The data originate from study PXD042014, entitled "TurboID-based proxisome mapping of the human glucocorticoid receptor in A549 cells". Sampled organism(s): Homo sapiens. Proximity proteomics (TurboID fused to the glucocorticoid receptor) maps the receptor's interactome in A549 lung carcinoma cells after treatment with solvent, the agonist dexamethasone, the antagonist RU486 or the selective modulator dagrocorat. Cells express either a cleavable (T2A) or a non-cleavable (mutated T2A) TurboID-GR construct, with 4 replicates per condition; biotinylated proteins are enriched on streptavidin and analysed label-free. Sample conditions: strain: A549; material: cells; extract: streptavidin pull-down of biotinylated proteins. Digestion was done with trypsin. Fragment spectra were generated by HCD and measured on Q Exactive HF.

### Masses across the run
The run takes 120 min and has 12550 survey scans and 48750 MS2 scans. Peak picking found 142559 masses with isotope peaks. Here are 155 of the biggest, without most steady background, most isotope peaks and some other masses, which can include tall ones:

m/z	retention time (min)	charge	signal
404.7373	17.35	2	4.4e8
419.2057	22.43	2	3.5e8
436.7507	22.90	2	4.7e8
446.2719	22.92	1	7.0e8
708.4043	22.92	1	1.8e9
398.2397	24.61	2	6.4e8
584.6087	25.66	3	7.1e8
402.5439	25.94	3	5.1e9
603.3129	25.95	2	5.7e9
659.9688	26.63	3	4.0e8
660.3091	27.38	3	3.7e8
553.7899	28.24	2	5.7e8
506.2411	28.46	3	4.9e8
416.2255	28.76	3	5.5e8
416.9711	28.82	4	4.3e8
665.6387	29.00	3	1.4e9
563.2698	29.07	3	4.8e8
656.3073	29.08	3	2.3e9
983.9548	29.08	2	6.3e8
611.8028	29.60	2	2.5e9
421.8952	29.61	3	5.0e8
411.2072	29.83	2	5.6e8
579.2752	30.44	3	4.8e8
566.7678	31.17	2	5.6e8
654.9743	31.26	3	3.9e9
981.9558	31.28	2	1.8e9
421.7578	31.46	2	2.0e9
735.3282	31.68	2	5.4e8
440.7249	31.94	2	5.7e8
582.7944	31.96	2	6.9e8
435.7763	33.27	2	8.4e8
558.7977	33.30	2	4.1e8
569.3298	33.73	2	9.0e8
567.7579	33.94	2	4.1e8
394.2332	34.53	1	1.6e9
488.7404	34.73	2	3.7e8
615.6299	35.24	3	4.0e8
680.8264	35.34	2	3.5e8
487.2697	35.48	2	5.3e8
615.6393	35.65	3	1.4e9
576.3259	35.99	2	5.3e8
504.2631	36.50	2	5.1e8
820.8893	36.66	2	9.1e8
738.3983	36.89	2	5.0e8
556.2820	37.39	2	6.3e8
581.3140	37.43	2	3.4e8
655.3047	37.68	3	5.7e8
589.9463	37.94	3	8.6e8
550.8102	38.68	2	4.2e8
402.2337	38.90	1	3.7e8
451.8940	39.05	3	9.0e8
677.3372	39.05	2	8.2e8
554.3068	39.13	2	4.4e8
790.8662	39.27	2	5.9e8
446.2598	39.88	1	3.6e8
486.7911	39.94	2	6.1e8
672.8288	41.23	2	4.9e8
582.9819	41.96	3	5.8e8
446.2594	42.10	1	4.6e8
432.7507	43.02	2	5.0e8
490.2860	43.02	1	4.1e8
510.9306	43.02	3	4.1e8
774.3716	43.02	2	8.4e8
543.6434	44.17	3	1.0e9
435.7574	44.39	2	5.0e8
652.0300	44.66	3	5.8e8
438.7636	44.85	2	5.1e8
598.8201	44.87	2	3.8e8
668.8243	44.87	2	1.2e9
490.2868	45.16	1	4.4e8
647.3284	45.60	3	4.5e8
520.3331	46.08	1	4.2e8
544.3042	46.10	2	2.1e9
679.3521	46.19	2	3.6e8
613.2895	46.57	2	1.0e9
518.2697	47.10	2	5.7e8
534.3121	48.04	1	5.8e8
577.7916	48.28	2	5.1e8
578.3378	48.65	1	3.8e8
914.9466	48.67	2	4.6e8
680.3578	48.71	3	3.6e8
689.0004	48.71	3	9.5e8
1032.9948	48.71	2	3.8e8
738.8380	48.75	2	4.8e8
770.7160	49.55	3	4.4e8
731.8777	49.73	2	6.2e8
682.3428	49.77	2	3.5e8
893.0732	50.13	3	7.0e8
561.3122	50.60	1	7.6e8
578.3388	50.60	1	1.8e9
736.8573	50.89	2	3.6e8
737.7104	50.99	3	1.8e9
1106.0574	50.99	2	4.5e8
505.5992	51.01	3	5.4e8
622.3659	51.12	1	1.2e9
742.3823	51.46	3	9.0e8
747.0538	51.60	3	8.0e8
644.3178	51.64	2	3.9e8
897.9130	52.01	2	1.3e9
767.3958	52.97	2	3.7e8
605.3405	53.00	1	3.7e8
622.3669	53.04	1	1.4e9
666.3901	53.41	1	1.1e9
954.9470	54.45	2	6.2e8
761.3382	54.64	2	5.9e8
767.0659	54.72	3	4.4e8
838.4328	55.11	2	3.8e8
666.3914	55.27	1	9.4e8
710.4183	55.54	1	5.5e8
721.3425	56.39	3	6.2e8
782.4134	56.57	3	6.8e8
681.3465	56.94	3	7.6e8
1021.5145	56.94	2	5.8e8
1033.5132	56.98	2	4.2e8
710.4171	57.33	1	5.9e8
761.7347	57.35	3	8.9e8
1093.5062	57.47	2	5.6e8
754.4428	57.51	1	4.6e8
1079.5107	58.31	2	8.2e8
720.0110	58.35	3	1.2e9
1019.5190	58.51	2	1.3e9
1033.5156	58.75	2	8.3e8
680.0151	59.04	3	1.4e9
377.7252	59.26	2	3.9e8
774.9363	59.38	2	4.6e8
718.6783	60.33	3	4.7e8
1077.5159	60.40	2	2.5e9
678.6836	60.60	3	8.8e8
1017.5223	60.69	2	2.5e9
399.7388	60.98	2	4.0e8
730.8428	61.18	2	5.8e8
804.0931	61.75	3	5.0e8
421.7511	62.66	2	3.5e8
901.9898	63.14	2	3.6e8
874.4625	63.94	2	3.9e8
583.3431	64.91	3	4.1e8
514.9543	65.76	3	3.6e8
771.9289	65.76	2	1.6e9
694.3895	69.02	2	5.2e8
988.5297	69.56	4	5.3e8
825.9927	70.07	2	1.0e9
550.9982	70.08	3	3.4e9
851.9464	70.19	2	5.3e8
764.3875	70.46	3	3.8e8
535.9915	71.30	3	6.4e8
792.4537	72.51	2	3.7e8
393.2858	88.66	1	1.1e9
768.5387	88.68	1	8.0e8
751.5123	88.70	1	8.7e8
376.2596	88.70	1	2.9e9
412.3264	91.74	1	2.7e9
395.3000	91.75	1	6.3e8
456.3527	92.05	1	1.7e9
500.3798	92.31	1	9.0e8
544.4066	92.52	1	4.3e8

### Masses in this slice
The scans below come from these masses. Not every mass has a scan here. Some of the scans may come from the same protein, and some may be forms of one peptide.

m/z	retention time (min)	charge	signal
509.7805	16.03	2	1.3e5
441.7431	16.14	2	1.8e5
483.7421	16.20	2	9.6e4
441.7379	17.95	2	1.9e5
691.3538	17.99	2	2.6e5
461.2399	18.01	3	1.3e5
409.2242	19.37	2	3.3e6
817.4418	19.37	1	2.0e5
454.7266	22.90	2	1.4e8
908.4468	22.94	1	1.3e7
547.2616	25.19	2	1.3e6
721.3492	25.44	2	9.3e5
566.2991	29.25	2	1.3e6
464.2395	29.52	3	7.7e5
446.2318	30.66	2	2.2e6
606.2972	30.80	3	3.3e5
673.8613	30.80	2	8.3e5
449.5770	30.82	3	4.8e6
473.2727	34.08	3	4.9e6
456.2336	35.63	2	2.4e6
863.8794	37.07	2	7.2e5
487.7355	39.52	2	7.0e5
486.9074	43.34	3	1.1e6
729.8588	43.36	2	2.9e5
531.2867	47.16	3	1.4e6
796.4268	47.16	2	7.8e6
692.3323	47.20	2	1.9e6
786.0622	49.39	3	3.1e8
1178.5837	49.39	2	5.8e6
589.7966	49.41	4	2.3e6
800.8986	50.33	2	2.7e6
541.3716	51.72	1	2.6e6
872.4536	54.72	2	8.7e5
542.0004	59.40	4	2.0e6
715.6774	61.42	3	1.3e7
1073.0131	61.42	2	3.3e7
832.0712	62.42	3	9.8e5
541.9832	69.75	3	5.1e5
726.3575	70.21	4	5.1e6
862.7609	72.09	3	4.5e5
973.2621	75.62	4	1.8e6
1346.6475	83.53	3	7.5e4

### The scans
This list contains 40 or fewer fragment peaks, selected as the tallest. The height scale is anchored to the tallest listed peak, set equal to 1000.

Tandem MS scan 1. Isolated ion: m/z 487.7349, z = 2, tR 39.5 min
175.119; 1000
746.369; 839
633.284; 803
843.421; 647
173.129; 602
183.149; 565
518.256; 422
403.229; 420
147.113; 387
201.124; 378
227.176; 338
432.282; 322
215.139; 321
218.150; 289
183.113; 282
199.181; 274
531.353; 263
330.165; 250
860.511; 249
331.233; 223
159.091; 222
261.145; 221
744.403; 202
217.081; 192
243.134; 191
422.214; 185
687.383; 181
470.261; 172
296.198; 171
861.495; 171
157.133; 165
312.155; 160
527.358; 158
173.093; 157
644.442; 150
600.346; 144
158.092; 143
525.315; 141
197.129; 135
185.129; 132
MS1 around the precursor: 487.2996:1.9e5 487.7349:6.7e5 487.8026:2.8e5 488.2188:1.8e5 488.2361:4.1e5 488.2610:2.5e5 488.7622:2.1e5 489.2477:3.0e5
Ranking:
  MPLDDLDR (prob. 0.99)
Source protein: Nuclear pore complex protein Nup107 (NUP107, P57740)
Fragment assignments: 175.119 -> y1; 746.369 -> y6; 633.284 -> y5; 843.421 -> y7; 518.256 -> y4; 403.229 -> y3; 422.214 -> y7++; 158.092 -> y1-NH3

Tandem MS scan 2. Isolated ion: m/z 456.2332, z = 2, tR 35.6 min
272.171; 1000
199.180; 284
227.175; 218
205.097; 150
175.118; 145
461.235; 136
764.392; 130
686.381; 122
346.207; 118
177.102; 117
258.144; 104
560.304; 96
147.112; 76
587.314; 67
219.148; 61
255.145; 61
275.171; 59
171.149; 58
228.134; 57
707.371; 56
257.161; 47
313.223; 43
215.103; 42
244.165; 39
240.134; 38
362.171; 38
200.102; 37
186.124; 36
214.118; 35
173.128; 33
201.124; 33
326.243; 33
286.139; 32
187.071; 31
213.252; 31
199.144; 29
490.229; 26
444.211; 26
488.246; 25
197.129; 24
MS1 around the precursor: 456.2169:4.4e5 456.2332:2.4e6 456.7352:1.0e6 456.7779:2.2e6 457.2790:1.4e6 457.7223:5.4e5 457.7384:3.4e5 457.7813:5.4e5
Ranking:
  FGFVDAQK (prob. 0.99)
Source protein: Pre-mRNA-processing-splicing factor 8 (PRPF8, Q6P2Q9)
Fragment assignments: 205.097 -> b2; 461.235 -> y4; 764.392 -> y7; 346.207 -> y3; 177.102 -> a2; 258.144 -> y2-NH3; 560.304 -> y5; 147.112 -> y1; 275.171 -> y2; 707.371 -> y6; 257.161 -> y2-H2O; 362.171 -> int. FVD; 286.139 -> int. VDA; 444.211 -> y4-NH3
Likely also present: LLVVTDPR (2+), giving 175.118 -> y1; 227.175 -> b2; 272.171 -> y2; 326.243 -> b3; 488.246 -> y4; 587.314 -> y5; 686.381 -> y6

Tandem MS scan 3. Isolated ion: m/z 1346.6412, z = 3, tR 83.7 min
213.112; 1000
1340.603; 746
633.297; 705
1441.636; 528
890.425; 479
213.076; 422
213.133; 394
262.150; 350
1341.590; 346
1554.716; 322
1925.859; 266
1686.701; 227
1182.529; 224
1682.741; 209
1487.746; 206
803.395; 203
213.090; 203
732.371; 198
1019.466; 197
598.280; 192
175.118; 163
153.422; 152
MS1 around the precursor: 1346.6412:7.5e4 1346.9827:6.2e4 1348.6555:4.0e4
Ranking: not identified

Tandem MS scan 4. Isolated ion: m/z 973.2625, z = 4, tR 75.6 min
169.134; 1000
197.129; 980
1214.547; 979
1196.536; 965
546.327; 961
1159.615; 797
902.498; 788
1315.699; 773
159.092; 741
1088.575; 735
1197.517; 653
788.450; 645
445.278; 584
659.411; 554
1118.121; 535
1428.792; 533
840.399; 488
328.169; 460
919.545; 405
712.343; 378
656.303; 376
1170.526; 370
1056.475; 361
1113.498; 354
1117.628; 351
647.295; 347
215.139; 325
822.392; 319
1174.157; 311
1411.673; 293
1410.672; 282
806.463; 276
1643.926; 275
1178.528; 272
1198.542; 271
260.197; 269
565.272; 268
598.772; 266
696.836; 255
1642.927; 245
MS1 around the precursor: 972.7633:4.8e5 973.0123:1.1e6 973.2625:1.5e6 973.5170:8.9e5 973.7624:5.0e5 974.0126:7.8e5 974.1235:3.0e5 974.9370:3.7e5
Ranking:
  ELANHFQSEGTPVMIGGGVLAHTILGVAWNEITGQIK via the M+2 peak (prob. 0.99)
Source protein: Ufm1-specific protease 2 (UFSP2, Q9NUQ7)
Fragment assignments: 169.134 -> int. PV-CO; 197.129 -> int. PV; 1214.547 -> b11; 1196.536 -> b11-H2O; 546.327 -> y5; 1159.615 -> y10; 902.498 -> y8; 1315.699 -> y12; 159.092 -> imm. W; 1088.575 -> y9; 1197.517 -> b11-NH3; 788.450 -> y7; 445.278 -> y4; 659.411 -> y6; 1118.121 -> y22++ iso1; 1428.792 -> y13; 840.399 -> b7; 328.169 -> int. PVM; 712.343 -> b6; 656.303 -> b12++; 1056.475 -> b9; 1113.498 -> b10; 1117.628 -> y22++; 647.295 -> b12-H2O++; 215.139 -> a2; 822.392 -> b7-H2O; 1174.157 -> y23++; 1411.673 -> b13 iso1; 1410.672 -> b13; 1643.926 -> y15 iso1; 260.197 -> y2; 565.272 -> b5; 598.772 -> b11-H2O++; 696.836 -> b13-H2O++; 1642.927 -> y15

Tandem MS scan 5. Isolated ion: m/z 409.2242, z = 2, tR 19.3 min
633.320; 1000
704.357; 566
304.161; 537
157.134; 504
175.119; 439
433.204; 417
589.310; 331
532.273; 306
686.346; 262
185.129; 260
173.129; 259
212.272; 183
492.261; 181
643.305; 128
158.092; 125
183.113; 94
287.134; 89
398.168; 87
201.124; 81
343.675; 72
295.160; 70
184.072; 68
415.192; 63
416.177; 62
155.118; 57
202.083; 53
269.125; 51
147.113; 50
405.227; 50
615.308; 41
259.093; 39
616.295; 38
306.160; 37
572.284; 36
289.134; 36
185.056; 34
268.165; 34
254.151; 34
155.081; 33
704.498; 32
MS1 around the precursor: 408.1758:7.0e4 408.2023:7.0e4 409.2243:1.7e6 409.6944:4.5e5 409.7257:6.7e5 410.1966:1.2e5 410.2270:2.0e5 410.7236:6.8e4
Ranking:
  LATVEER (prob. 0.99)
Source protein: SWI/SNF-related matrix-associated actin-dependent regulator of chromatin subfamily B member 1 (SMARCB1, Q12824)
Fragment assignments: 633.320 -> y5; 704.357 -> y6; 304.161 -> y2; 157.134 -> a2; 175.119 -> y1; 433.204 -> y3; 532.273 -> y4; 686.346 -> y6-H2O; 185.129 -> b2; 173.129 -> int. TV-CO; 158.092 -> y1-NH3; 183.113 -> int. TV-H2O; 287.134 -> y2-NH3; 201.124 -> int. TV; 343.675 -> y6-H2O++; 415.192 -> y3-H2O; 416.177 -> y3-NH3; 615.308 -> y5-H2O; 259.093 -> int. EE; 616.295 -> y5-NH3; 268.165 -> b3-H2O

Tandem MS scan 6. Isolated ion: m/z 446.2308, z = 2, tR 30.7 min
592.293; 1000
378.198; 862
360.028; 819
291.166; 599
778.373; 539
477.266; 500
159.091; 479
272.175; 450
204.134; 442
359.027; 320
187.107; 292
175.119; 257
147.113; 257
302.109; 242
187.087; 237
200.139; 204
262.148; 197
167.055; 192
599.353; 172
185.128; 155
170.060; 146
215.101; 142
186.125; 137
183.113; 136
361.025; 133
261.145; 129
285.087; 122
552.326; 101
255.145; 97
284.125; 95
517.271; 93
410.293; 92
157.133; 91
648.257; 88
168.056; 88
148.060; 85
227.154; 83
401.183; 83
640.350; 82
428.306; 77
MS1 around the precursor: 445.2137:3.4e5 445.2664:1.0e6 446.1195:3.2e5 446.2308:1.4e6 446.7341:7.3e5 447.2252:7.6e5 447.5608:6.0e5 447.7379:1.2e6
Ranking:
  IWDVSSGK (prob. 0.99)
Source protein: WD repeat-containing protein 5 (WDR5, P61964)
Fragment assignments: 592.293 -> y6; 378.198 -> y4; 291.166 -> y3; 778.373 -> y7; 477.266 -> y5; 159.091 -> imm. W; 272.175 -> a2; 204.134 -> y2; 187.107 -> y2-NH3; 147.113 -> y1; 215.101 -> int. DV; 186.125 -> y2-H2O; 401.183 -> int. WDV

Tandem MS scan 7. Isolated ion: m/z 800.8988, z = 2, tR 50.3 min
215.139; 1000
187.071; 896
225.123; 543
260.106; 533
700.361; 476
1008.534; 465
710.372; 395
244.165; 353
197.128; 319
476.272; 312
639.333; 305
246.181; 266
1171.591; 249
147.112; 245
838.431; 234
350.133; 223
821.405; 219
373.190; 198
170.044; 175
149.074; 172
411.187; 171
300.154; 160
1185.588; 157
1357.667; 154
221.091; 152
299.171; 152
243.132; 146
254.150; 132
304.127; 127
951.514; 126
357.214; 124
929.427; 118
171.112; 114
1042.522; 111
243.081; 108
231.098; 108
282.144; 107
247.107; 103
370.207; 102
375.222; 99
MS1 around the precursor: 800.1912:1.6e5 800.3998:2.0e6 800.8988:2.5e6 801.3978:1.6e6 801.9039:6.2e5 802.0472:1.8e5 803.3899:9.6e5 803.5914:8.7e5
Ranking:
  MQLWLNDPNNVEK (prob. 0.90)
Source protein: Homeobox protein cut-like 1 (CUX1, P39880)
Fragment assignments: 260.106 -> b2; 700.361 -> y6; 147.112 -> y1; 373.190 -> b3; 357.214 -> y3-H2O; 929.427 -> y8; 1042.522 -> y9; 243.081 -> b2-NH3; 375.222 -> y3
Likely also present: ELGEYGLQAYTEVK (2+), giving 243.132 -> b2; 246.181 -> y2; 300.154 -> b3; 476.272 -> y4; 639.333 -> y5; 710.372 -> y6; 838.431 -> y7; 951.514 -> y8; 1008.534 -> y9; 1171.591 -> y10; 1357.667 -> y12

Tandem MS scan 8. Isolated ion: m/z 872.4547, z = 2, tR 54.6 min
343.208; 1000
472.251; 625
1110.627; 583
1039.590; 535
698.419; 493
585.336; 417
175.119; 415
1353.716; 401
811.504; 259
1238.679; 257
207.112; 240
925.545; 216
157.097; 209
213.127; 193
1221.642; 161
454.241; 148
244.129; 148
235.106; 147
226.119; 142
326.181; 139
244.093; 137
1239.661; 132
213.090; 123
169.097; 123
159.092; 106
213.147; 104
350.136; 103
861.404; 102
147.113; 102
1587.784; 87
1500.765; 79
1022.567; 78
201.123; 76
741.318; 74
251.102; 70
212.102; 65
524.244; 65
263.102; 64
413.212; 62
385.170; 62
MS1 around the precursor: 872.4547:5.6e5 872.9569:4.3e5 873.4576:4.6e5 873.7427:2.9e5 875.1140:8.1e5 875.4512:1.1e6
Ranking:
  GVSFDQANNLLIEPAR (prob. 0.99)
Source protein: Protein scribble homolog (SCRIB, Q14160)
Fragment assignments: 343.208 -> y3; 472.251 -> y4; 1110.627 -> y10; 1039.590 -> y9; 698.419 -> y6; 585.336 -> y5; 175.119 -> y1; 1353.716 -> y12; 811.504 -> y7; 1238.679 -> y11; 207.112 -> int. SF-CO; 925.545 -> y8; 157.097 -> b2; 454.241 -> y4-H2O; 244.129 -> b3; 235.106 -> int. SF; 226.119 -> b3-H2O; 326.181 -> y3-NH3; 244.093 -> int. DQ; 169.097 -> int. PA; 350.136 -> int. SFD; 1022.567 -> y9-NH3; 263.102 -> int. FD; 413.212 -> int. ANNL

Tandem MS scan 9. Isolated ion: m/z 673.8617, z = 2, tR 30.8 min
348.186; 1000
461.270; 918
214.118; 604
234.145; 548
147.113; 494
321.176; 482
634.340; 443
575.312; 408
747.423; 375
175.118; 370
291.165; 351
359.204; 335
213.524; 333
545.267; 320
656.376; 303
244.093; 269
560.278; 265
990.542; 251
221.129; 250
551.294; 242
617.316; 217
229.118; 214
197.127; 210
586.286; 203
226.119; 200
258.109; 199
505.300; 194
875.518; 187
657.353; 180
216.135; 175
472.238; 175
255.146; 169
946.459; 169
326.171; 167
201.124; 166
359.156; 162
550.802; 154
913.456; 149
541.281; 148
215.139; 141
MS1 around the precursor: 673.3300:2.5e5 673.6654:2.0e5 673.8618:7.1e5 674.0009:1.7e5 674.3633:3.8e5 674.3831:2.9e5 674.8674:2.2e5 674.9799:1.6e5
Ranking:
  LDQDKIEALSSK (prob. 0.99)
Source protein: TNF receptor-associated factor 2 (TRAF2, Q12933)
Fragment assignments: 348.186 -> b6-H2O++; 234.145 -> y2; 147.113 -> y1; 321.176 -> y3; 634.340 -> y6; 747.423 -> y7; 244.093 -> int. DQ; 990.542 -> y9; 551.294 -> y10-NH3++; 617.316 -> y11++; 229.118 -> b2; 505.300 -> y5; 875.518 -> y8; 216.135 -> y2-H2O; 201.124 -> a2; 550.802 -> y10-H2O++; 913.456 -> b8

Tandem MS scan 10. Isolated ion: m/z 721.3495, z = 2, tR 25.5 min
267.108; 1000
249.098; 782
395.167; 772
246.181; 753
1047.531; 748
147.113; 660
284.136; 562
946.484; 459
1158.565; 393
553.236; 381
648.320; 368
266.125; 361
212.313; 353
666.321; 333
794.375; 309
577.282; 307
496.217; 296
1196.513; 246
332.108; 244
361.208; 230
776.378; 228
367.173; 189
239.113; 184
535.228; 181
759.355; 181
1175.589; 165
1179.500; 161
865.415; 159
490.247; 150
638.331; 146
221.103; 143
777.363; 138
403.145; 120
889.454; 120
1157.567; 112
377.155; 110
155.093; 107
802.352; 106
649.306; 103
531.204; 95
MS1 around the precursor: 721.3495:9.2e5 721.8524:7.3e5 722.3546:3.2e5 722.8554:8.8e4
Ranking:
  (+42.01)-SHQTGIQASEDVK (prob. 0.99)
Source protein: Twinfilin-1 (TWF1, Q12792)
Fragment assignments: 267.108 -> b2; 249.098 -> b2-H2O; 395.167 -> b3; 246.181 -> y2; 1047.531 -> y10; 147.113 -> y1; 946.484 -> y9; 1158.565 -> y11-NH3; 553.236 -> b5; 648.320 -> y6; 266.125 -> int. HQ; 666.321 -> b6; 794.375 -> b7; 577.282 -> y5; 496.217 -> b4; 1196.513 -> b11; 332.108 -> int. SED; 361.208 -> y3; 776.378 -> y7; 367.173 -> a3; 239.113 -> a2; 535.228 -> b5-H2O; 759.355 -> y7-NH3; 1175.589 -> y11; 1179.500 -> b11-NH3; 865.415 -> b8; 490.247 -> y4; 403.145 -> int. ASED; 889.454 -> y8; 377.155 -> b3-H2O

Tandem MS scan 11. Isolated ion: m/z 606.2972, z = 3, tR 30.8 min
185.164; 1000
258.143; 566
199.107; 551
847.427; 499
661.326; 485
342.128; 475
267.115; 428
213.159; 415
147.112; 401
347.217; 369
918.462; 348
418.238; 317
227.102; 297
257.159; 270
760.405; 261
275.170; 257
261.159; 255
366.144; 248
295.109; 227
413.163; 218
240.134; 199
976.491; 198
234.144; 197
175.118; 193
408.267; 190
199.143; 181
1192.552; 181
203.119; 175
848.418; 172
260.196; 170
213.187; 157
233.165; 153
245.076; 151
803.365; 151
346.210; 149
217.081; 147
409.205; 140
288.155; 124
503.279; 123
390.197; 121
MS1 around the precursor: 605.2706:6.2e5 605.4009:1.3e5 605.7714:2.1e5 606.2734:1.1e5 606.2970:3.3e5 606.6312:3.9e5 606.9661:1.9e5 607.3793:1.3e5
Ranking:
  VIPEDASESEEKLDQK (prob. 0.99)
Source protein: Activity-dependent neuroprotector homeobox protein (ADNP, Q9H2P0)
Fragment assignments: 185.164 -> a2; 258.143 -> y2-NH3; 342.128 -> int. PED; 213.159 -> b2; 147.112 -> y1; 257.159 -> y2-H2O; 275.170 -> y2; 413.163 -> int. PEDA; 976.491 -> y8; 503.279 -> y4; 390.197 -> y3

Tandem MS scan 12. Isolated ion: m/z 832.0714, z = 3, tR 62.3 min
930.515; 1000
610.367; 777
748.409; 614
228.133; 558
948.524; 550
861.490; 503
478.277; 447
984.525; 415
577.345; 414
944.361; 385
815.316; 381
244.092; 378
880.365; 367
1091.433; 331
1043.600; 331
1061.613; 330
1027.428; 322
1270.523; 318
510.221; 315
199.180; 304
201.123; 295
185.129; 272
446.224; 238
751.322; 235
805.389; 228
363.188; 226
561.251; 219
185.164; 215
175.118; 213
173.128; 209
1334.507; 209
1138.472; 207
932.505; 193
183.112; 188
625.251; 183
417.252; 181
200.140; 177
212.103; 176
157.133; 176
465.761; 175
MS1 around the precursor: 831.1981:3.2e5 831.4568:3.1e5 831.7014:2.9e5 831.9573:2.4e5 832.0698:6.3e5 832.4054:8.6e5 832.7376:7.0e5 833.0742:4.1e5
Ranking:
  LNIHVGNISLVDQFEW(+3.99)DM(+15.99)SEK (prob. 0.90)
Source protein: SWI/SNF-related matrix-associated actin-dependent regulator of chromatin subfamily B member 1 (SMARCB1, Q12824)
Fragment assignments: 930.515 -> b9-H2O; 748.409 -> b7; 228.133 -> b2; 948.524 -> b9; 861.490 -> b8; 478.277 -> b4; 577.345 -> b5; 944.361 -> y7; 815.316 -> y6; 244.092 -> int. DQ; 880.365 -> y7-CH4SO; 1091.433 -> y8; 1043.600 -> b10-H2O; 1061.613 -> b10; 1027.428 -> y8-CH4SO; 1270.523 -> y10-CH4SO; 510.221 -> y4; 201.123 -> int. IS; 446.224 -> y4-CH4SO; 751.322 -> y6-CH4SO; 363.188 -> y3; 561.251 -> y5-CH4SO; 173.128 -> int. IS-CO; 1334.507 -> y10; 183.112 -> int. IS-H2O; 625.251 -> y5; 200.140 -> a2; 465.761 -> b9-H2O++

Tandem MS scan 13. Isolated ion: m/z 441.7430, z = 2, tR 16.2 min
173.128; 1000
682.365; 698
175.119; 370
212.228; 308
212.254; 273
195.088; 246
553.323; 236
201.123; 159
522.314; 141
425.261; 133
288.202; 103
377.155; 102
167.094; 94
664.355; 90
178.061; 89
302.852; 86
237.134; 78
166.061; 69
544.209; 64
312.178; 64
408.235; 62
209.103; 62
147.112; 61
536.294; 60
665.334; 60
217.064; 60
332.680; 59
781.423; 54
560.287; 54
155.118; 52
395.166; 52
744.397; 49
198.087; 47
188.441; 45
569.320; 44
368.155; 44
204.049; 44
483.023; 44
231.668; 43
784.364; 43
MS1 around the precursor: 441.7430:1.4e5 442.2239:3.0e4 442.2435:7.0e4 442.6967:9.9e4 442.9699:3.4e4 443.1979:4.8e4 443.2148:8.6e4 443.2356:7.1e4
Ranking:
  TVEQHLR (prob. 0.99)
Source protein: Zinc finger MYM-type protein 2 (ZMYM2, Q9UBW7)
Fragment assignments: 173.128 -> a2; 682.365 -> y5; 175.119 -> y1; 553.323 -> y4; 201.123 -> b2; 425.261 -> y3; 288.202 -> y2; 377.155 -> int. EQH-H2O; 664.355 -> y5-H2O; 408.235 -> y3-NH3; 536.294 -> y4-NH3; 665.334 -> y5-NH3; 332.680 -> y5-H2O++; 781.423 -> y6; 395.166 -> int. EQH

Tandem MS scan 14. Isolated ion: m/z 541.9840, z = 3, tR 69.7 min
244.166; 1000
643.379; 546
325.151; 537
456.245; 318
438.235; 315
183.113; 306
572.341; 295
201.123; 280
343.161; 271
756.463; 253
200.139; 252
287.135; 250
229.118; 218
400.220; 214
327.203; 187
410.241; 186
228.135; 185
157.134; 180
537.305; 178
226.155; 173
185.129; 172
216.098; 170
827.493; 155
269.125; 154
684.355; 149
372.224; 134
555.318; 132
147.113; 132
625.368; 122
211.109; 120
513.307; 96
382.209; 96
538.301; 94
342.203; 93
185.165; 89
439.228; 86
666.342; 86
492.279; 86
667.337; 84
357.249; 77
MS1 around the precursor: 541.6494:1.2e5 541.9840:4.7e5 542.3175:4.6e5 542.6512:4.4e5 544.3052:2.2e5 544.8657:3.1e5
Ranking:
  EVNLVELALATNIPK (prob. 0.99)
Source protein: TAF6-like RNA polymerase II p300/CBP-associated factor-associated factor 65 kDa subunit 6L (TAF6L, Q9Y6J9)
Fragment assignments: 244.166 -> y2; 643.379 -> y6; 325.151 -> b3-H2O; 456.245 -> b4; 438.235 -> b4-H2O; 572.341 -> y5; 201.123 -> a2; 343.161 -> b3; 756.463 -> y7; 200.139 -> int. NL-CO; 287.135 -> int. ATN; 229.118 -> b2; 400.220 -> int. LATN; 327.203 -> int. VNL; 228.135 -> int. NL; 157.134 -> int. LA-CO; 537.305 -> b5-H2O; 226.155 -> y2-H2O; 185.129 -> int. LA; 216.098 -> int. TN; 827.493 -> y8; 269.125 -> int. ATN-H2O; 684.355 -> b6; 555.318 -> b5; 147.113 -> y1; 625.368 -> y6-H2O; 211.109 -> b2-H2O; 342.203 -> int. LVE; 666.342 -> b6-H2O; 667.337 -> b6-NH3; 357.249 -> y3

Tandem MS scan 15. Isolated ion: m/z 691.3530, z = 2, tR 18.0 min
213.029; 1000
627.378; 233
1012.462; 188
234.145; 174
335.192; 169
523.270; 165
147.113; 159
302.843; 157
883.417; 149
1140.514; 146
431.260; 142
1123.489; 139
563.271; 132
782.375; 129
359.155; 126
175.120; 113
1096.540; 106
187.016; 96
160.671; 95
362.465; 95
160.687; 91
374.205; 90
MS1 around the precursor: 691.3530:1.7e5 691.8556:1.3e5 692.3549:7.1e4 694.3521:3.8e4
Ranking:
  KLQETQMSTTSK (prob. 0.99)
Source protein: Homeobox protein cut-like 1 (CUX1, P39880)
Fragment assignments: 1012.462 -> y9; 234.145 -> y2; 335.192 -> y3; 523.270 -> y5; 147.113 -> y1; 883.417 -> y8; 1140.514 -> y10; 1123.489 -> y10-NH3; 782.375 -> y7; 359.155 -> int. QET

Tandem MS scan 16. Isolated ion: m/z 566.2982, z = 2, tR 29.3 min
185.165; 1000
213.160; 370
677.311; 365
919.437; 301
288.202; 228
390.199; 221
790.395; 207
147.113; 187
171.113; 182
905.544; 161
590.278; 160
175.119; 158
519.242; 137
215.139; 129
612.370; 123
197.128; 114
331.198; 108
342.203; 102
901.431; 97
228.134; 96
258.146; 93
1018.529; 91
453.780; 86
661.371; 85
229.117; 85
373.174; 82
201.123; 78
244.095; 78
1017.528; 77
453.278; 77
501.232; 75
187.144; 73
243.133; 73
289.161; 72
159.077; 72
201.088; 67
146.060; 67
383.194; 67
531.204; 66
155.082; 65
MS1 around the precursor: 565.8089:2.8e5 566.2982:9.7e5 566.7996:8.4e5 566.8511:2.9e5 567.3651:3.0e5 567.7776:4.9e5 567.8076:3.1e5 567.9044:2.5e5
Ranking:
  LVELSAENEK (prob. 0.99)
Source protein: CCAAT/enhancer-binding protein delta (CEBPD, P49716)
Fragment assignments: 185.165 -> a2; 213.160 -> b2; 677.311 -> y6; 919.437 -> y8; 390.199 -> y3; 790.395 -> y7; 147.113 -> y1; 590.278 -> y5; 519.242 -> y4; 215.139 -> int. EL-CO; 342.203 -> b3; 901.431 -> y8-H2O; 258.146 -> y2-H2O; 229.117 -> int. VE; 373.174 -> y3-NH3; 201.123 -> int. LS; 244.095 -> int. EN; 501.232 -> y4-H2O; 243.133 -> int. EL; 159.077 -> int. SA; 201.088 -> int. AE

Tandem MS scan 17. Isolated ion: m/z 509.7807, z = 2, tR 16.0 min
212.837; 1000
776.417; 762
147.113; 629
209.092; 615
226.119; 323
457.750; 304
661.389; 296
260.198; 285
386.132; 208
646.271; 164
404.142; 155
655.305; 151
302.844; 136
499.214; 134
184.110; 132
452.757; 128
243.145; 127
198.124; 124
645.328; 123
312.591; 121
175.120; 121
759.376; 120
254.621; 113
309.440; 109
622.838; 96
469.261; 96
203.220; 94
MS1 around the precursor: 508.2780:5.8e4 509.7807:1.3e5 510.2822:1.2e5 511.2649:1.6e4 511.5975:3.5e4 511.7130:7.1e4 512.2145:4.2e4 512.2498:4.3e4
Ranking:
  NKDSNSIIK (prob. 0.99)
Source protein: Lymphoid-specific helicase (HELLS, Q9NRZ9)
Fragment assignments: 776.417 -> y7; 147.113 -> y1; 226.119 -> b2-NH3; 661.389 -> y6; 260.198 -> y2; 646.271 -> b6; 404.142 -> int. DSNS; 452.757 -> y8++; 243.145 -> b2; 759.376 -> b7

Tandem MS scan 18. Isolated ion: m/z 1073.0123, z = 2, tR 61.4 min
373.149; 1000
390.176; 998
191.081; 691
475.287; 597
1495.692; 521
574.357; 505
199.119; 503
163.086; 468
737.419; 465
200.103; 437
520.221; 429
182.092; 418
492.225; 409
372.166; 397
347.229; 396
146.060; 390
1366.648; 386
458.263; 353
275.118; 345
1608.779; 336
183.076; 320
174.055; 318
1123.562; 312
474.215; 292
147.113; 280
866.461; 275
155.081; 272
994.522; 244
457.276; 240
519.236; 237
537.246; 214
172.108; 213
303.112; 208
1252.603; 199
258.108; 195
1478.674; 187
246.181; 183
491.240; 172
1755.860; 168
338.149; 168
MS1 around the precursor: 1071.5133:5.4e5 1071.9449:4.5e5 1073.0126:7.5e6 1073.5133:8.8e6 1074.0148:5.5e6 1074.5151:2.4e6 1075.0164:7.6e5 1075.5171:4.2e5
Ranking:
  QAW(+3.99)FIENEEQEYVQTVK (prob. 0.90)
Source protein: Annexin A1 (ANXA1, P04083)
Fragment assignments: 373.149 -> b3-NH3; 390.176 -> b3; 475.287 -> y4; 1495.692 -> y12; 574.357 -> y5; 737.419 -> y6; 200.103 -> b2; 520.221 -> b4-NH3; 182.092 -> b2-H2O; 372.166 -> b3-H2O; 347.229 -> y3; 1366.648 -> y11; 458.263 -> y4-NH3; 1608.779 -> y13; 183.076 -> b2-NH3; 1123.562 -> y9; 147.113 -> y1; 866.461 -> y7; 994.522 -> y8; 457.276 -> y4-H2O; 519.236 -> b4-H2O; 537.246 -> b4; 172.108 -> a2; 1252.603 -> y10; 258.108 -> int. EQ; 1478.674 -> y12-NH3; 246.181 -> y2; 338.149 -> int. W(+3.99)F

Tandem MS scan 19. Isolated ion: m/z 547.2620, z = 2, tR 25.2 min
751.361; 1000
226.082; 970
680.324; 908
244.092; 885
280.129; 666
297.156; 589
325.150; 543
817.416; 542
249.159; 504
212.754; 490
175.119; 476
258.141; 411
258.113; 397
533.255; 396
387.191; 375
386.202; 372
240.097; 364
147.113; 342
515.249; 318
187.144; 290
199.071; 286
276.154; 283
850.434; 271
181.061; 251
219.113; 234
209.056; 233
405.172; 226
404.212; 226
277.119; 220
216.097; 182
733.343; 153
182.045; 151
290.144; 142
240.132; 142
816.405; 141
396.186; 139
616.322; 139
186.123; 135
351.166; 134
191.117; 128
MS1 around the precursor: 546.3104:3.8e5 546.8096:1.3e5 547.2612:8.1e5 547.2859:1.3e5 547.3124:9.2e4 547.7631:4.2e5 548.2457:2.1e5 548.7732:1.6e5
Ranking:
  ENVAFEQEK (prob. 0.99)
Source protein: Serine beta-lactamase-like protein LACTB, mitochondrial (LACTB, P83111)
Fragment assignments: 751.361 -> y6; 226.082 -> b2-H2O; 680.324 -> y5; 244.092 -> b2; 325.150 -> b3-H2O; 258.141 -> y2-H2O; 533.255 -> y4; 387.191 -> y3-NH3; 386.202 -> y3-H2O; 147.113 -> y1; 515.249 -> y4-H2O; 276.154 -> y2; 850.434 -> y7; 219.113 -> int. AF; 404.212 -> y3; 277.119 -> int. FE; 216.097 -> a2; 733.343 -> y6-H2O; 396.186 -> b4-H2O; 191.117 -> int. AF-CO

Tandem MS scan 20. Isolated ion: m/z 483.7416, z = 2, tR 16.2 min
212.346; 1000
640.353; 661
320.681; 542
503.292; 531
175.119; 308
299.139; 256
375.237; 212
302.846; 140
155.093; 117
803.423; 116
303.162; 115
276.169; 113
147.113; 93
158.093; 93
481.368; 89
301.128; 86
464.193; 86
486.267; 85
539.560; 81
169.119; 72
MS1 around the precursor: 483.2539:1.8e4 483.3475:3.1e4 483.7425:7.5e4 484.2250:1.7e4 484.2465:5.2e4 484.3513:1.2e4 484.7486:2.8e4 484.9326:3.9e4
Ranking:
  YYHQVTR (prob. 0.99)
Source protein: TAF6-like RNA polymerase II p300/CBP-associated factor-associated factor 65 kDa subunit 6L (TAF6L, Q9Y6J9)
Fragment assignments: 640.353 -> y5; 320.681 -> y5++; 503.292 -> y4; 175.119 -> y1; 299.139 -> a2; 375.237 -> y3; 803.423 -> y6; 276.169 -> y2; 158.093 -> y1-NH3; 301.128 -> int. YH; 464.193 -> b3; 486.267 -> y4-NH3

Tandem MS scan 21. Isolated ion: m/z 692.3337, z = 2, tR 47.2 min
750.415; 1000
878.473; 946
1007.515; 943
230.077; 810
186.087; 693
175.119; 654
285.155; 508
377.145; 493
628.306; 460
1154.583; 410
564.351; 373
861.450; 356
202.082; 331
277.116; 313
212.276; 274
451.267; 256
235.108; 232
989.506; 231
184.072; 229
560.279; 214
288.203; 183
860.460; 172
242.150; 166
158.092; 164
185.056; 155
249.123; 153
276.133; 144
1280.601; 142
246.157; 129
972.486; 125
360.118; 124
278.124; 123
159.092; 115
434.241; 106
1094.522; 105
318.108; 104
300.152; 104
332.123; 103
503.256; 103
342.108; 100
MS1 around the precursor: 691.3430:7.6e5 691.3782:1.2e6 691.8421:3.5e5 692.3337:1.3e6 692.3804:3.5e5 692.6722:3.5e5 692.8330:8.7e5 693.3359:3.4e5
Ranking:
  NDFEQGELYLR (prob. 0.99)
Source protein: Serine beta-lactamase-like protein LACTB, mitochondrial (LACTB, P83111)
Fragment assignments: 750.415 -> y6; 878.473 -> y7; 1007.515 -> y8; 230.077 -> b2; 186.087 -> int. QG; 175.119 -> y1; 377.145 -> b3; 1154.583 -> y9; 564.351 -> y4; 861.450 -> y7-NH3; 202.082 -> a2; 277.116 -> int. FE; 451.267 -> y3; 989.506 -> y8-H2O; 288.203 -> y2; 860.460 -> y7-H2O; 158.092 -> y1-NH3; 249.123 -> int. FE-CO; 360.118 -> b3-NH3; 434.241 -> y3-NH3

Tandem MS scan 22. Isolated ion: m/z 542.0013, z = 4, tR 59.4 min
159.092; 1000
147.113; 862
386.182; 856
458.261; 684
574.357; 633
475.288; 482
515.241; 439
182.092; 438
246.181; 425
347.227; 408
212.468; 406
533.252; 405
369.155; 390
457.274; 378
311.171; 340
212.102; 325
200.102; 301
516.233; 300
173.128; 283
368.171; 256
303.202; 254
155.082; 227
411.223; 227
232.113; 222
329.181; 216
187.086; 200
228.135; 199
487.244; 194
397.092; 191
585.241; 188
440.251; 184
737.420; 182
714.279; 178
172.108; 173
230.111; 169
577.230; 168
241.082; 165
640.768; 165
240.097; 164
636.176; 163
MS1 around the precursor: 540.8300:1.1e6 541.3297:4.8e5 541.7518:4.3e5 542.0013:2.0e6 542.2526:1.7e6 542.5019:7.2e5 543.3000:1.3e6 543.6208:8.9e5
Compared with scan 18, this peptide measures about 19.97 Da heavier. Recurring here: scan 18's b2, y1, y2, y3, y4, y5 and y6.
Ranking:
  QAWFIENEEQEYVQTVK with an aluminium ion in place of three protons (+23.958 Da) (unlocalised) (prob. 0.90)
Source protein: Annexin A1 (ANXA1, P04083)
Fragment assignments: 159.092 -> imm. W; 147.113 -> y1; 386.182 -> b3; 458.261 -> y4-NH3; 574.357 -> y5; 475.288 -> y4; 515.241 -> b4-H2O; 182.092 -> b2-H2O; 246.181 -> y2; 347.227 -> y3; 533.252 -> b4; 369.155 -> b3-NH3; 457.274 -> y4-H2O; 311.171 -> int. VQT-H2O; 200.102 -> b2; 368.171 -> b3-H2O; 329.181 -> int. VQT; 228.135 -> int. VQ; 397.092 -> int. E(+23.96)NE; 737.420 -> y6; 172.108 -> a2

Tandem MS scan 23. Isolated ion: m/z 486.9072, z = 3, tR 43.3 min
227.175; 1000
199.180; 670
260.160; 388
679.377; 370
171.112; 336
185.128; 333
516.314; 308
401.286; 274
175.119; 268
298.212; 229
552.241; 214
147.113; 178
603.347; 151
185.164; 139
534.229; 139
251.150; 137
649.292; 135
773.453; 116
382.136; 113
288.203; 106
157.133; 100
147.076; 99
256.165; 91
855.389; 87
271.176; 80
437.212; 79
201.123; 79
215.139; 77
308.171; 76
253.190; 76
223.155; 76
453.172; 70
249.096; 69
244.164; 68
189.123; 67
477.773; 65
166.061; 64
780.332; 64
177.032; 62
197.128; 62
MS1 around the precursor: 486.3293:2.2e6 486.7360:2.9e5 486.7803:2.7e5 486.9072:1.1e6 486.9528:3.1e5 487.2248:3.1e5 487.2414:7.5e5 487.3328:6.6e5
Ranking:
  VAHEDPMYDIIR (prob. 0.99)
Source protein: Retinitis pigmentosa 9 protein (RP9, Q8TA86)
Fragment assignments: 679.377 -> y5; 171.112 -> b2; 516.314 -> y4; 401.286 -> y3; 175.119 -> y1; 552.241 -> b5; 534.229 -> b5-H2O; 649.292 -> b6; 382.136 -> int. HED; 288.203 -> y2; 271.176 -> y2-NH3; 437.212 -> b4; 308.171 -> b3; 453.172 -> int. AHED; 780.332 -> b7

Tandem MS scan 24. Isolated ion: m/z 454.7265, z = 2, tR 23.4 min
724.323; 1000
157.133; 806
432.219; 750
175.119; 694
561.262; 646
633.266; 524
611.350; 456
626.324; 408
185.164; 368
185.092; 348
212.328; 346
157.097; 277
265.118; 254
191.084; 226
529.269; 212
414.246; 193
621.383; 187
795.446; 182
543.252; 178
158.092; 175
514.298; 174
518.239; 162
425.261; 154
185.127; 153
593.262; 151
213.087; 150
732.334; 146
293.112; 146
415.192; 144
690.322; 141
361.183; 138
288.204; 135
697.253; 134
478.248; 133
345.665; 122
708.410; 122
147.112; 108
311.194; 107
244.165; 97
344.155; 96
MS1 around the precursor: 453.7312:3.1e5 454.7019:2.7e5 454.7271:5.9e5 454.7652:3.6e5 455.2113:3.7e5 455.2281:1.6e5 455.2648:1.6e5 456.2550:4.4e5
Ranking:
  ALYEAGER (prob. 0.99)
Source protein: Annexin A1 (ANXA1, P04083)
Fragment assignments: 724.323 -> y6; 157.133 -> a2; 432.219 -> y4; 175.119 -> y1; 561.262 -> y5; 265.118 -> int. YE-CO; 543.252 -> y5-H2O; 158.092 -> y1-NH3; 185.127 -> b2; 293.112 -> int. YE; 415.192 -> y4-NH3; 361.183 -> y3; 344.155 -> y3-NH3

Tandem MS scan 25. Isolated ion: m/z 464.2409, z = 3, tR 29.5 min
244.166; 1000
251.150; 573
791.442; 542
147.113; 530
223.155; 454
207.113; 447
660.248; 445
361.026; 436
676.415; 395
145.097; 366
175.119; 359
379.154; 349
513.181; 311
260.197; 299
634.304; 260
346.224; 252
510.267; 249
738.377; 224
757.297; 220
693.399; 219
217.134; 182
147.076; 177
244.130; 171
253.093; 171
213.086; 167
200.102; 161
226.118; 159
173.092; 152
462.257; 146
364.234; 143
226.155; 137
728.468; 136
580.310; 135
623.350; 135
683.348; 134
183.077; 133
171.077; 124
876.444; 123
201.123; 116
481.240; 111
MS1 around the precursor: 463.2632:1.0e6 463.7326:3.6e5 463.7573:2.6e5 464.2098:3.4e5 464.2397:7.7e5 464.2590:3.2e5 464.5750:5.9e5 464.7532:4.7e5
Ranking:
  TADKVELGDSDLK (prob. 0.99)
Source protein: Nuclear factor related to kappa-B-binding protein (NFRKB, Q6P4R8)
Fragment assignments: 147.113 -> y1; 145.097 -> a2; 260.197 -> y2; 634.304 -> y6; 173.092 -> b2; 462.257 -> y4

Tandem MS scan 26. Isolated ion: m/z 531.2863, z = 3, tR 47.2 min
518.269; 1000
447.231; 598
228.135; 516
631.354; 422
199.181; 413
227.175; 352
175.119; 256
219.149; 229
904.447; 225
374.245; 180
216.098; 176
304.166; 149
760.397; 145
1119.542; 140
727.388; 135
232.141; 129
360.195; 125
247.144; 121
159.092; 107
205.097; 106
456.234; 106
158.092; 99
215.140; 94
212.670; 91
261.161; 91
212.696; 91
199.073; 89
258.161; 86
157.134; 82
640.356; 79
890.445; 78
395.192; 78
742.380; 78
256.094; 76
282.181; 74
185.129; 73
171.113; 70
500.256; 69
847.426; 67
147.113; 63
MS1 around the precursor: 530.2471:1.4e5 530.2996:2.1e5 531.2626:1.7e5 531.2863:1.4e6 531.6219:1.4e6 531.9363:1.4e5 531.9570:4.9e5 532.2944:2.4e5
Ranking:
  ILFVSQGSEIASQGR (prob. 0.99)
Source protein: Ufm1-specific protease 2 (UFSP2, Q9NUQ7)
Fragment assignments: 518.269 -> y5; 447.231 -> y4; 631.354 -> y6; 199.181 -> a2; 227.175 -> b2; 175.119 -> y1; 219.149 -> int. FV-CO; 904.447 -> y9; 374.245 -> b3; 216.098 -> int. SQ; 760.397 -> y7; 1119.542 -> y11; 232.141 -> y2; 360.195 -> y3; 247.144 -> int. FV; 158.092 -> y1-NH3; 261.161 -> int. LF; 157.134 -> int. IA-CO; 742.380 -> y7-H2O; 185.129 -> int. IA; 500.256 -> y5-H2O; 847.426 -> y8

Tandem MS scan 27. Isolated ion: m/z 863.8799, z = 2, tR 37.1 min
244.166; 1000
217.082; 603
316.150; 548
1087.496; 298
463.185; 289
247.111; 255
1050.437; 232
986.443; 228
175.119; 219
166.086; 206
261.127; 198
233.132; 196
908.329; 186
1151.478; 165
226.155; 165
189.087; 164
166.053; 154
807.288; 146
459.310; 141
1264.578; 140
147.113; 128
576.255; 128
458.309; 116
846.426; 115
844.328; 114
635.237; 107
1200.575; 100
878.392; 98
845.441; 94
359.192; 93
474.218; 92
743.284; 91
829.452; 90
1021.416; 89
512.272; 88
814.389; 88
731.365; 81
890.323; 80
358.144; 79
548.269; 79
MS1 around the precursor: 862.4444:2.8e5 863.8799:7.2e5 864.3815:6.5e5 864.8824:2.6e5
Ranking:
  SEVM(+15.99)LTGDM(+15.99)GSLDDPK (prob. 0.99)
Source protein: Fibronectin type III domain-containing protein 3B (FNDC3B, Q53EP0)
Fragment assignments: 244.166 -> y2; 217.082 -> b2; 316.150 -> b3; 1087.496 -> y11-CH4SO; 463.185 -> b4; 247.111 -> int. VM(+15.99); 1050.437 -> y10; 986.443 -> y10-CH4SO; 261.127 -> int. M(+15.99)L; 233.132 -> int. M(+15.99)L-CO; 1151.478 -> y11; 226.155 -> y2-H2O; 189.087 -> a2; 1264.578 -> y12; 147.113 -> y1; 1200.575 -> y12-CH4SO; 878.392 -> y8; 359.192 -> y3; 474.218 -> y4; 512.272 -> b5-CH4SO; 814.389 -> y8-CH4SO

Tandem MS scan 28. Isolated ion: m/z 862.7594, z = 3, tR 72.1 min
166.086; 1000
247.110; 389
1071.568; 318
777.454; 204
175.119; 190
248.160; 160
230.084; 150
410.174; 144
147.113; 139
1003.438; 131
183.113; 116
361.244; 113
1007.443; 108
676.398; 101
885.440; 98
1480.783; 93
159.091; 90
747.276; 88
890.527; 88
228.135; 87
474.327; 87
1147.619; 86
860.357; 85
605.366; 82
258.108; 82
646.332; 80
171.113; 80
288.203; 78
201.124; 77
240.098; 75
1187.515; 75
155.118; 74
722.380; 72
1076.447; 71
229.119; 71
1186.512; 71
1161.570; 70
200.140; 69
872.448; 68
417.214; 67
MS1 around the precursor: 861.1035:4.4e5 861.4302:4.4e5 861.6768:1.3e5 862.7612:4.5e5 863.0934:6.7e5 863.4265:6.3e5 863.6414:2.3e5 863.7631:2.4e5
Ranking:
  VM(+15.99)YMGEEHLFSVEQITAMLLTK (prob. 0.99)
Source protein: Heat shock protein 105 kDa (HSPH1, Q92598)
Fragment assignments: 247.110 -> b2; 777.454 -> y7; 248.160 -> y2; 410.174 -> b3; 147.113 -> y1; 183.113 -> b2-CH4SO; 361.244 -> y3; 676.398 -> y6; 1480.783 -> y13; 890.527 -> y8; 474.327 -> y4; 1147.619 -> y10; 605.366 -> y5; 1161.570 -> y20-H2O++; 417.214 -> int. ITAM

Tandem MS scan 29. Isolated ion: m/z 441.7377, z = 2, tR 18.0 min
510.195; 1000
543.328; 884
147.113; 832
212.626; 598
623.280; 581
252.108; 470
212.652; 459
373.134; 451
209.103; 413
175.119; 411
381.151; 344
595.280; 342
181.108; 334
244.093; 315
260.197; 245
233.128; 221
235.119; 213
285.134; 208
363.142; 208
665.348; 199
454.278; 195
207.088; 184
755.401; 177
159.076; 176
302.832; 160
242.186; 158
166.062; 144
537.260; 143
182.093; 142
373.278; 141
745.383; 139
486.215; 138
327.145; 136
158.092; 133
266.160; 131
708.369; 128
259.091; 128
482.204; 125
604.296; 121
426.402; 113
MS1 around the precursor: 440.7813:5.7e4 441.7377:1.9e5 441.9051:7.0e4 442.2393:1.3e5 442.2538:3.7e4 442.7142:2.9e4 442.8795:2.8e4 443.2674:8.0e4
Ranking:
  HNEELLK (prob. 0.95)
Source protein: Structural maintenance of chromosomes protein 6 (SMC6, Q96SB8)
Fragment assignments: 510.195 -> b4; 147.113 -> y1; 623.280 -> b5; 252.108 -> b2; 373.134 -> int. NEE; 381.151 -> b3; 595.280 -> a5; 260.197 -> y2; 363.142 -> b3-H2O; 242.186 -> y2-H2O; 373.278 -> y3

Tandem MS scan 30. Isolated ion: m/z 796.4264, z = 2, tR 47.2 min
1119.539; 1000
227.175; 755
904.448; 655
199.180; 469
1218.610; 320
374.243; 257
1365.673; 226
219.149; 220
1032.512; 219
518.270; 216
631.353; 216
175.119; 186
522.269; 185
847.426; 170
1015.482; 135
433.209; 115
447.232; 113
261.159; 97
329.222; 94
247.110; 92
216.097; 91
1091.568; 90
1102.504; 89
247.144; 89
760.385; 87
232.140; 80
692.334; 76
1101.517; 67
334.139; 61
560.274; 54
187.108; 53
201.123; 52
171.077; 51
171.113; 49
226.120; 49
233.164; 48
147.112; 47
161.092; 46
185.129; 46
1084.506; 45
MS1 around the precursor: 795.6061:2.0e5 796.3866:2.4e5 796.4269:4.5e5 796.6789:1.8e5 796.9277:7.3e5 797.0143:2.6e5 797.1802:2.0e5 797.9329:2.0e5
Same neutral mass as scan 26, in a different charge state and at about the same time. Shared peaks include that scan's y1, y2, y4, y5, y6, y8, y9 and y11.
Ranking:
  ILFVSQGSEIASQGR (prob. 0.99)
Source protein: Ufm1-specific protease 2 (UFSP2, Q9NUQ7)
Fragment assignments: 1119.539 -> y11; 227.175 -> b2; 904.448 -> y9; 199.180 -> a2; 1218.610 -> y12; 374.243 -> b3; 1365.673 -> y13; 219.149 -> int. FV-CO; 1032.512 -> y10; 518.270 -> y5; 631.353 -> y6; 175.119 -> y1; 847.426 -> y8; 1015.482 -> y10-NH3; 447.232 -> y4; 261.159 -> int. LF; 216.097 -> int. SQ; 1102.504 -> y11-NH3; 247.144 -> int. FV; 232.140 -> y2; 560.274 -> y11++; 187.108 -> int. VS; 233.164 -> int. LF-CO; 185.129 -> int. IA

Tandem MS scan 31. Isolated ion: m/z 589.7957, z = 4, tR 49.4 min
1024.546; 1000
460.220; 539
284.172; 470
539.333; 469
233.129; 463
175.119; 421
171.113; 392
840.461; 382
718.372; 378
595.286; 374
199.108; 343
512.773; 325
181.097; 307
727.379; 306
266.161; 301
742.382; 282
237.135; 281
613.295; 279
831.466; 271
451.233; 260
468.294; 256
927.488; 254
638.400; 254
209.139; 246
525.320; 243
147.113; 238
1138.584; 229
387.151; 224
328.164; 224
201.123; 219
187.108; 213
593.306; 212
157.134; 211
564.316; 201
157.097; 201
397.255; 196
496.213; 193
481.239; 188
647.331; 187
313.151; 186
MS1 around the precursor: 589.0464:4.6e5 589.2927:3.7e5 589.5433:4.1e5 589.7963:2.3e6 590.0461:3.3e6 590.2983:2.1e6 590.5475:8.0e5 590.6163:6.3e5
Ranking:
  GGPGSAVSPYPTFNPSSDVAALHK (prob. 0.98)
Source protein: Annexin A1 (ANXA1, P04083)
Fragment assignments: 1024.546 -> y10; 460.220 -> int. PTFN; 284.172 -> y2; 539.333 -> y5; 171.113 -> int. AV; 840.461 -> y8; 595.286 -> b8-H2O; 199.108 -> int. PT; 512.773 -> y10++; 181.097 -> int. PT-H2O; 266.161 -> y2-H2O; 742.382 -> y14++; 613.295 -> b8; 468.294 -> y4; 927.488 -> y9; 638.400 -> y6; 147.113 -> y1; 1138.584 -> y11; 387.151 -> int. PSSD; 187.108 -> int. VS; 397.255 -> y3; 313.151 -> int. PGSA
Likely also present: HVEVQVFGDHHGNAVYLFER (4+), giving 175.119 -> y1; 237.135 -> b2; 451.233 -> y3; 564.316 -> y4; 593.306 -> b5; 727.379 -> y5

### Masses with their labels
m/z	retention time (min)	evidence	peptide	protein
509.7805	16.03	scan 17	NKDSNSIIK	HELLS
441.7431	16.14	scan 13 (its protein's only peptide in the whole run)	TVEQHLR	ZMYM2 (rests on one peptide)
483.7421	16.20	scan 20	YYHQVTR	TAF6L
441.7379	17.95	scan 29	HNEELLK	SMC6
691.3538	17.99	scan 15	KLQETQMSTTSK	CUX1
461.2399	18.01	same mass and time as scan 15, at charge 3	KLQETQMSTTSK	CUX1
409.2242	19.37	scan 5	LATVEER	SMARCB1
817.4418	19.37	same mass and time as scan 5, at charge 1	LATVEER	SMARCB1
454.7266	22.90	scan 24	ALYEAGER	ANXA1
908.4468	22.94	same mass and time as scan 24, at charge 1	ALYEAGER	ANXA1
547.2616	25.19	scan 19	ENVAFEQEK	LACTB
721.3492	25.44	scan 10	(+42.01)-SHQTGIQASEDVK	TWF1
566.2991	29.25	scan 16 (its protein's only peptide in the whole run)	LVELSAENEK	CEBPD (rests on one peptide)
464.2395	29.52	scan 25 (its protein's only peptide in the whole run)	TADKVELGDSDLK	NFRKB (rests on one peptide)
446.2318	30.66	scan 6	IWDVSSGK	WDR5
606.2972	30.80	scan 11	VIPEDASESEEKLDQK	ADNP
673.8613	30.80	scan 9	LDQDKIEALSSK	TRAF2
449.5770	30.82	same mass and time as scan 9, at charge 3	LDQDKIEALSSK	TRAF2
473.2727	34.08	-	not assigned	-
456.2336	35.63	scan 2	FGFVDAQK	PRPF8
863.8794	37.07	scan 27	SEVM(+15.99)LTGDM(+15.99)GSLDDPK	FNDC3B
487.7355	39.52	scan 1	MPLDDLDR	NUP107
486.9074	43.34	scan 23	VAHEDPMYDIIR	RP9
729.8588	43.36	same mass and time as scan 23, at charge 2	VAHEDPMYDIIR	RP9
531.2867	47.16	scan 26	ILFVSQGSEIASQGR	UFSP2
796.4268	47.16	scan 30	ILFVSQGSEIASQGR	UFSP2
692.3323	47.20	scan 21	NDFEQGELYLR	LACTB
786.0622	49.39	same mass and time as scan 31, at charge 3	GGPGSAVSPYPTFNPSSDVAALHK	ANXA1
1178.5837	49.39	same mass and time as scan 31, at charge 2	GGPGSAVSPYPTFNPSSDVAALHK	ANXA1
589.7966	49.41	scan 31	GGPGSAVSPYPTFNPSSDVAALHK	ANXA1
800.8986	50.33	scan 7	MQLWLNDPNNVEK	CUX1
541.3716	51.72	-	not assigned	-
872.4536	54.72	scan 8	GVSFDQANNLLIEPAR	SCRIB
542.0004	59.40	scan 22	QAWFIENEEQEYVQTVK with an aluminium ion in place of three protons (+23.958 Da) (unlocalised)	ANXA1
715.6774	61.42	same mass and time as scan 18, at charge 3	QAW(+3.99)FIENEEQEYVQTVK	ANXA1
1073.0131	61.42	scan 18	QAW(+3.99)FIENEEQEYVQTVK	ANXA1
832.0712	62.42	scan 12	LNIHVGNISLVDQFEW(+3.99)DM(+15.99)SEK	SMARCB1
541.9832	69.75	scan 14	EVNLVELALATNIPK	TAF6L
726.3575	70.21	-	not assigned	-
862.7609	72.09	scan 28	VM(+15.99)YMGEEHLFSVEQITAMLLTK	HSPH1
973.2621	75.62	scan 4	ELANHFQSEGTPVMIGGGVLAHTILGVAWNEITGQIK via the M+2 peak	UFSP2
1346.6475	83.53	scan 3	not assigned	-

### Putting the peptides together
- Scans 4, 26 and 30: 2 peptides of Ufm1-specific protease 2 (UFSP2, Q9NUQ7). These scans cover residues 370-421 of its 469 residues.
- Scans 5 and 12: 2 peptides of SWI/SNF-related matrix-associated actin-dependent regulator of chromatin subfamily B member 1 (SMARCB1, Q12824). These scans cover residues 54-60 and 266-286 of its 385 residues.
- Scans 7 and 15: 2 peptides of Homeobox protein cut-like 1 (CUX1, P39880). These scans cover residues 178-189 and 1185-1197 of its 1505 residues.
- Scans 14 and 20: 2 peptides of TAF6-like RNA polymerase II p300/CBP-associated factor-associated factor 65 kDa subunit 6L (TAF6L, Q9Y6J9). These scans cover residues 106-120 and 160-166 of its 622 residues.
- Scans 18, 22, 24 and 31: 3 peptides of Annexin A1 (ANXA1, P04083). These scans cover residues 10-26, 30-53 and 205-212 of its 346 residues.
- Scans 19 and 21: 2 peptides of Serine beta-lactamase-like protein LACTB, mitochondrial (LACTB, P83111). These scans cover residues 244-252 and 285-295 of its 547 residues.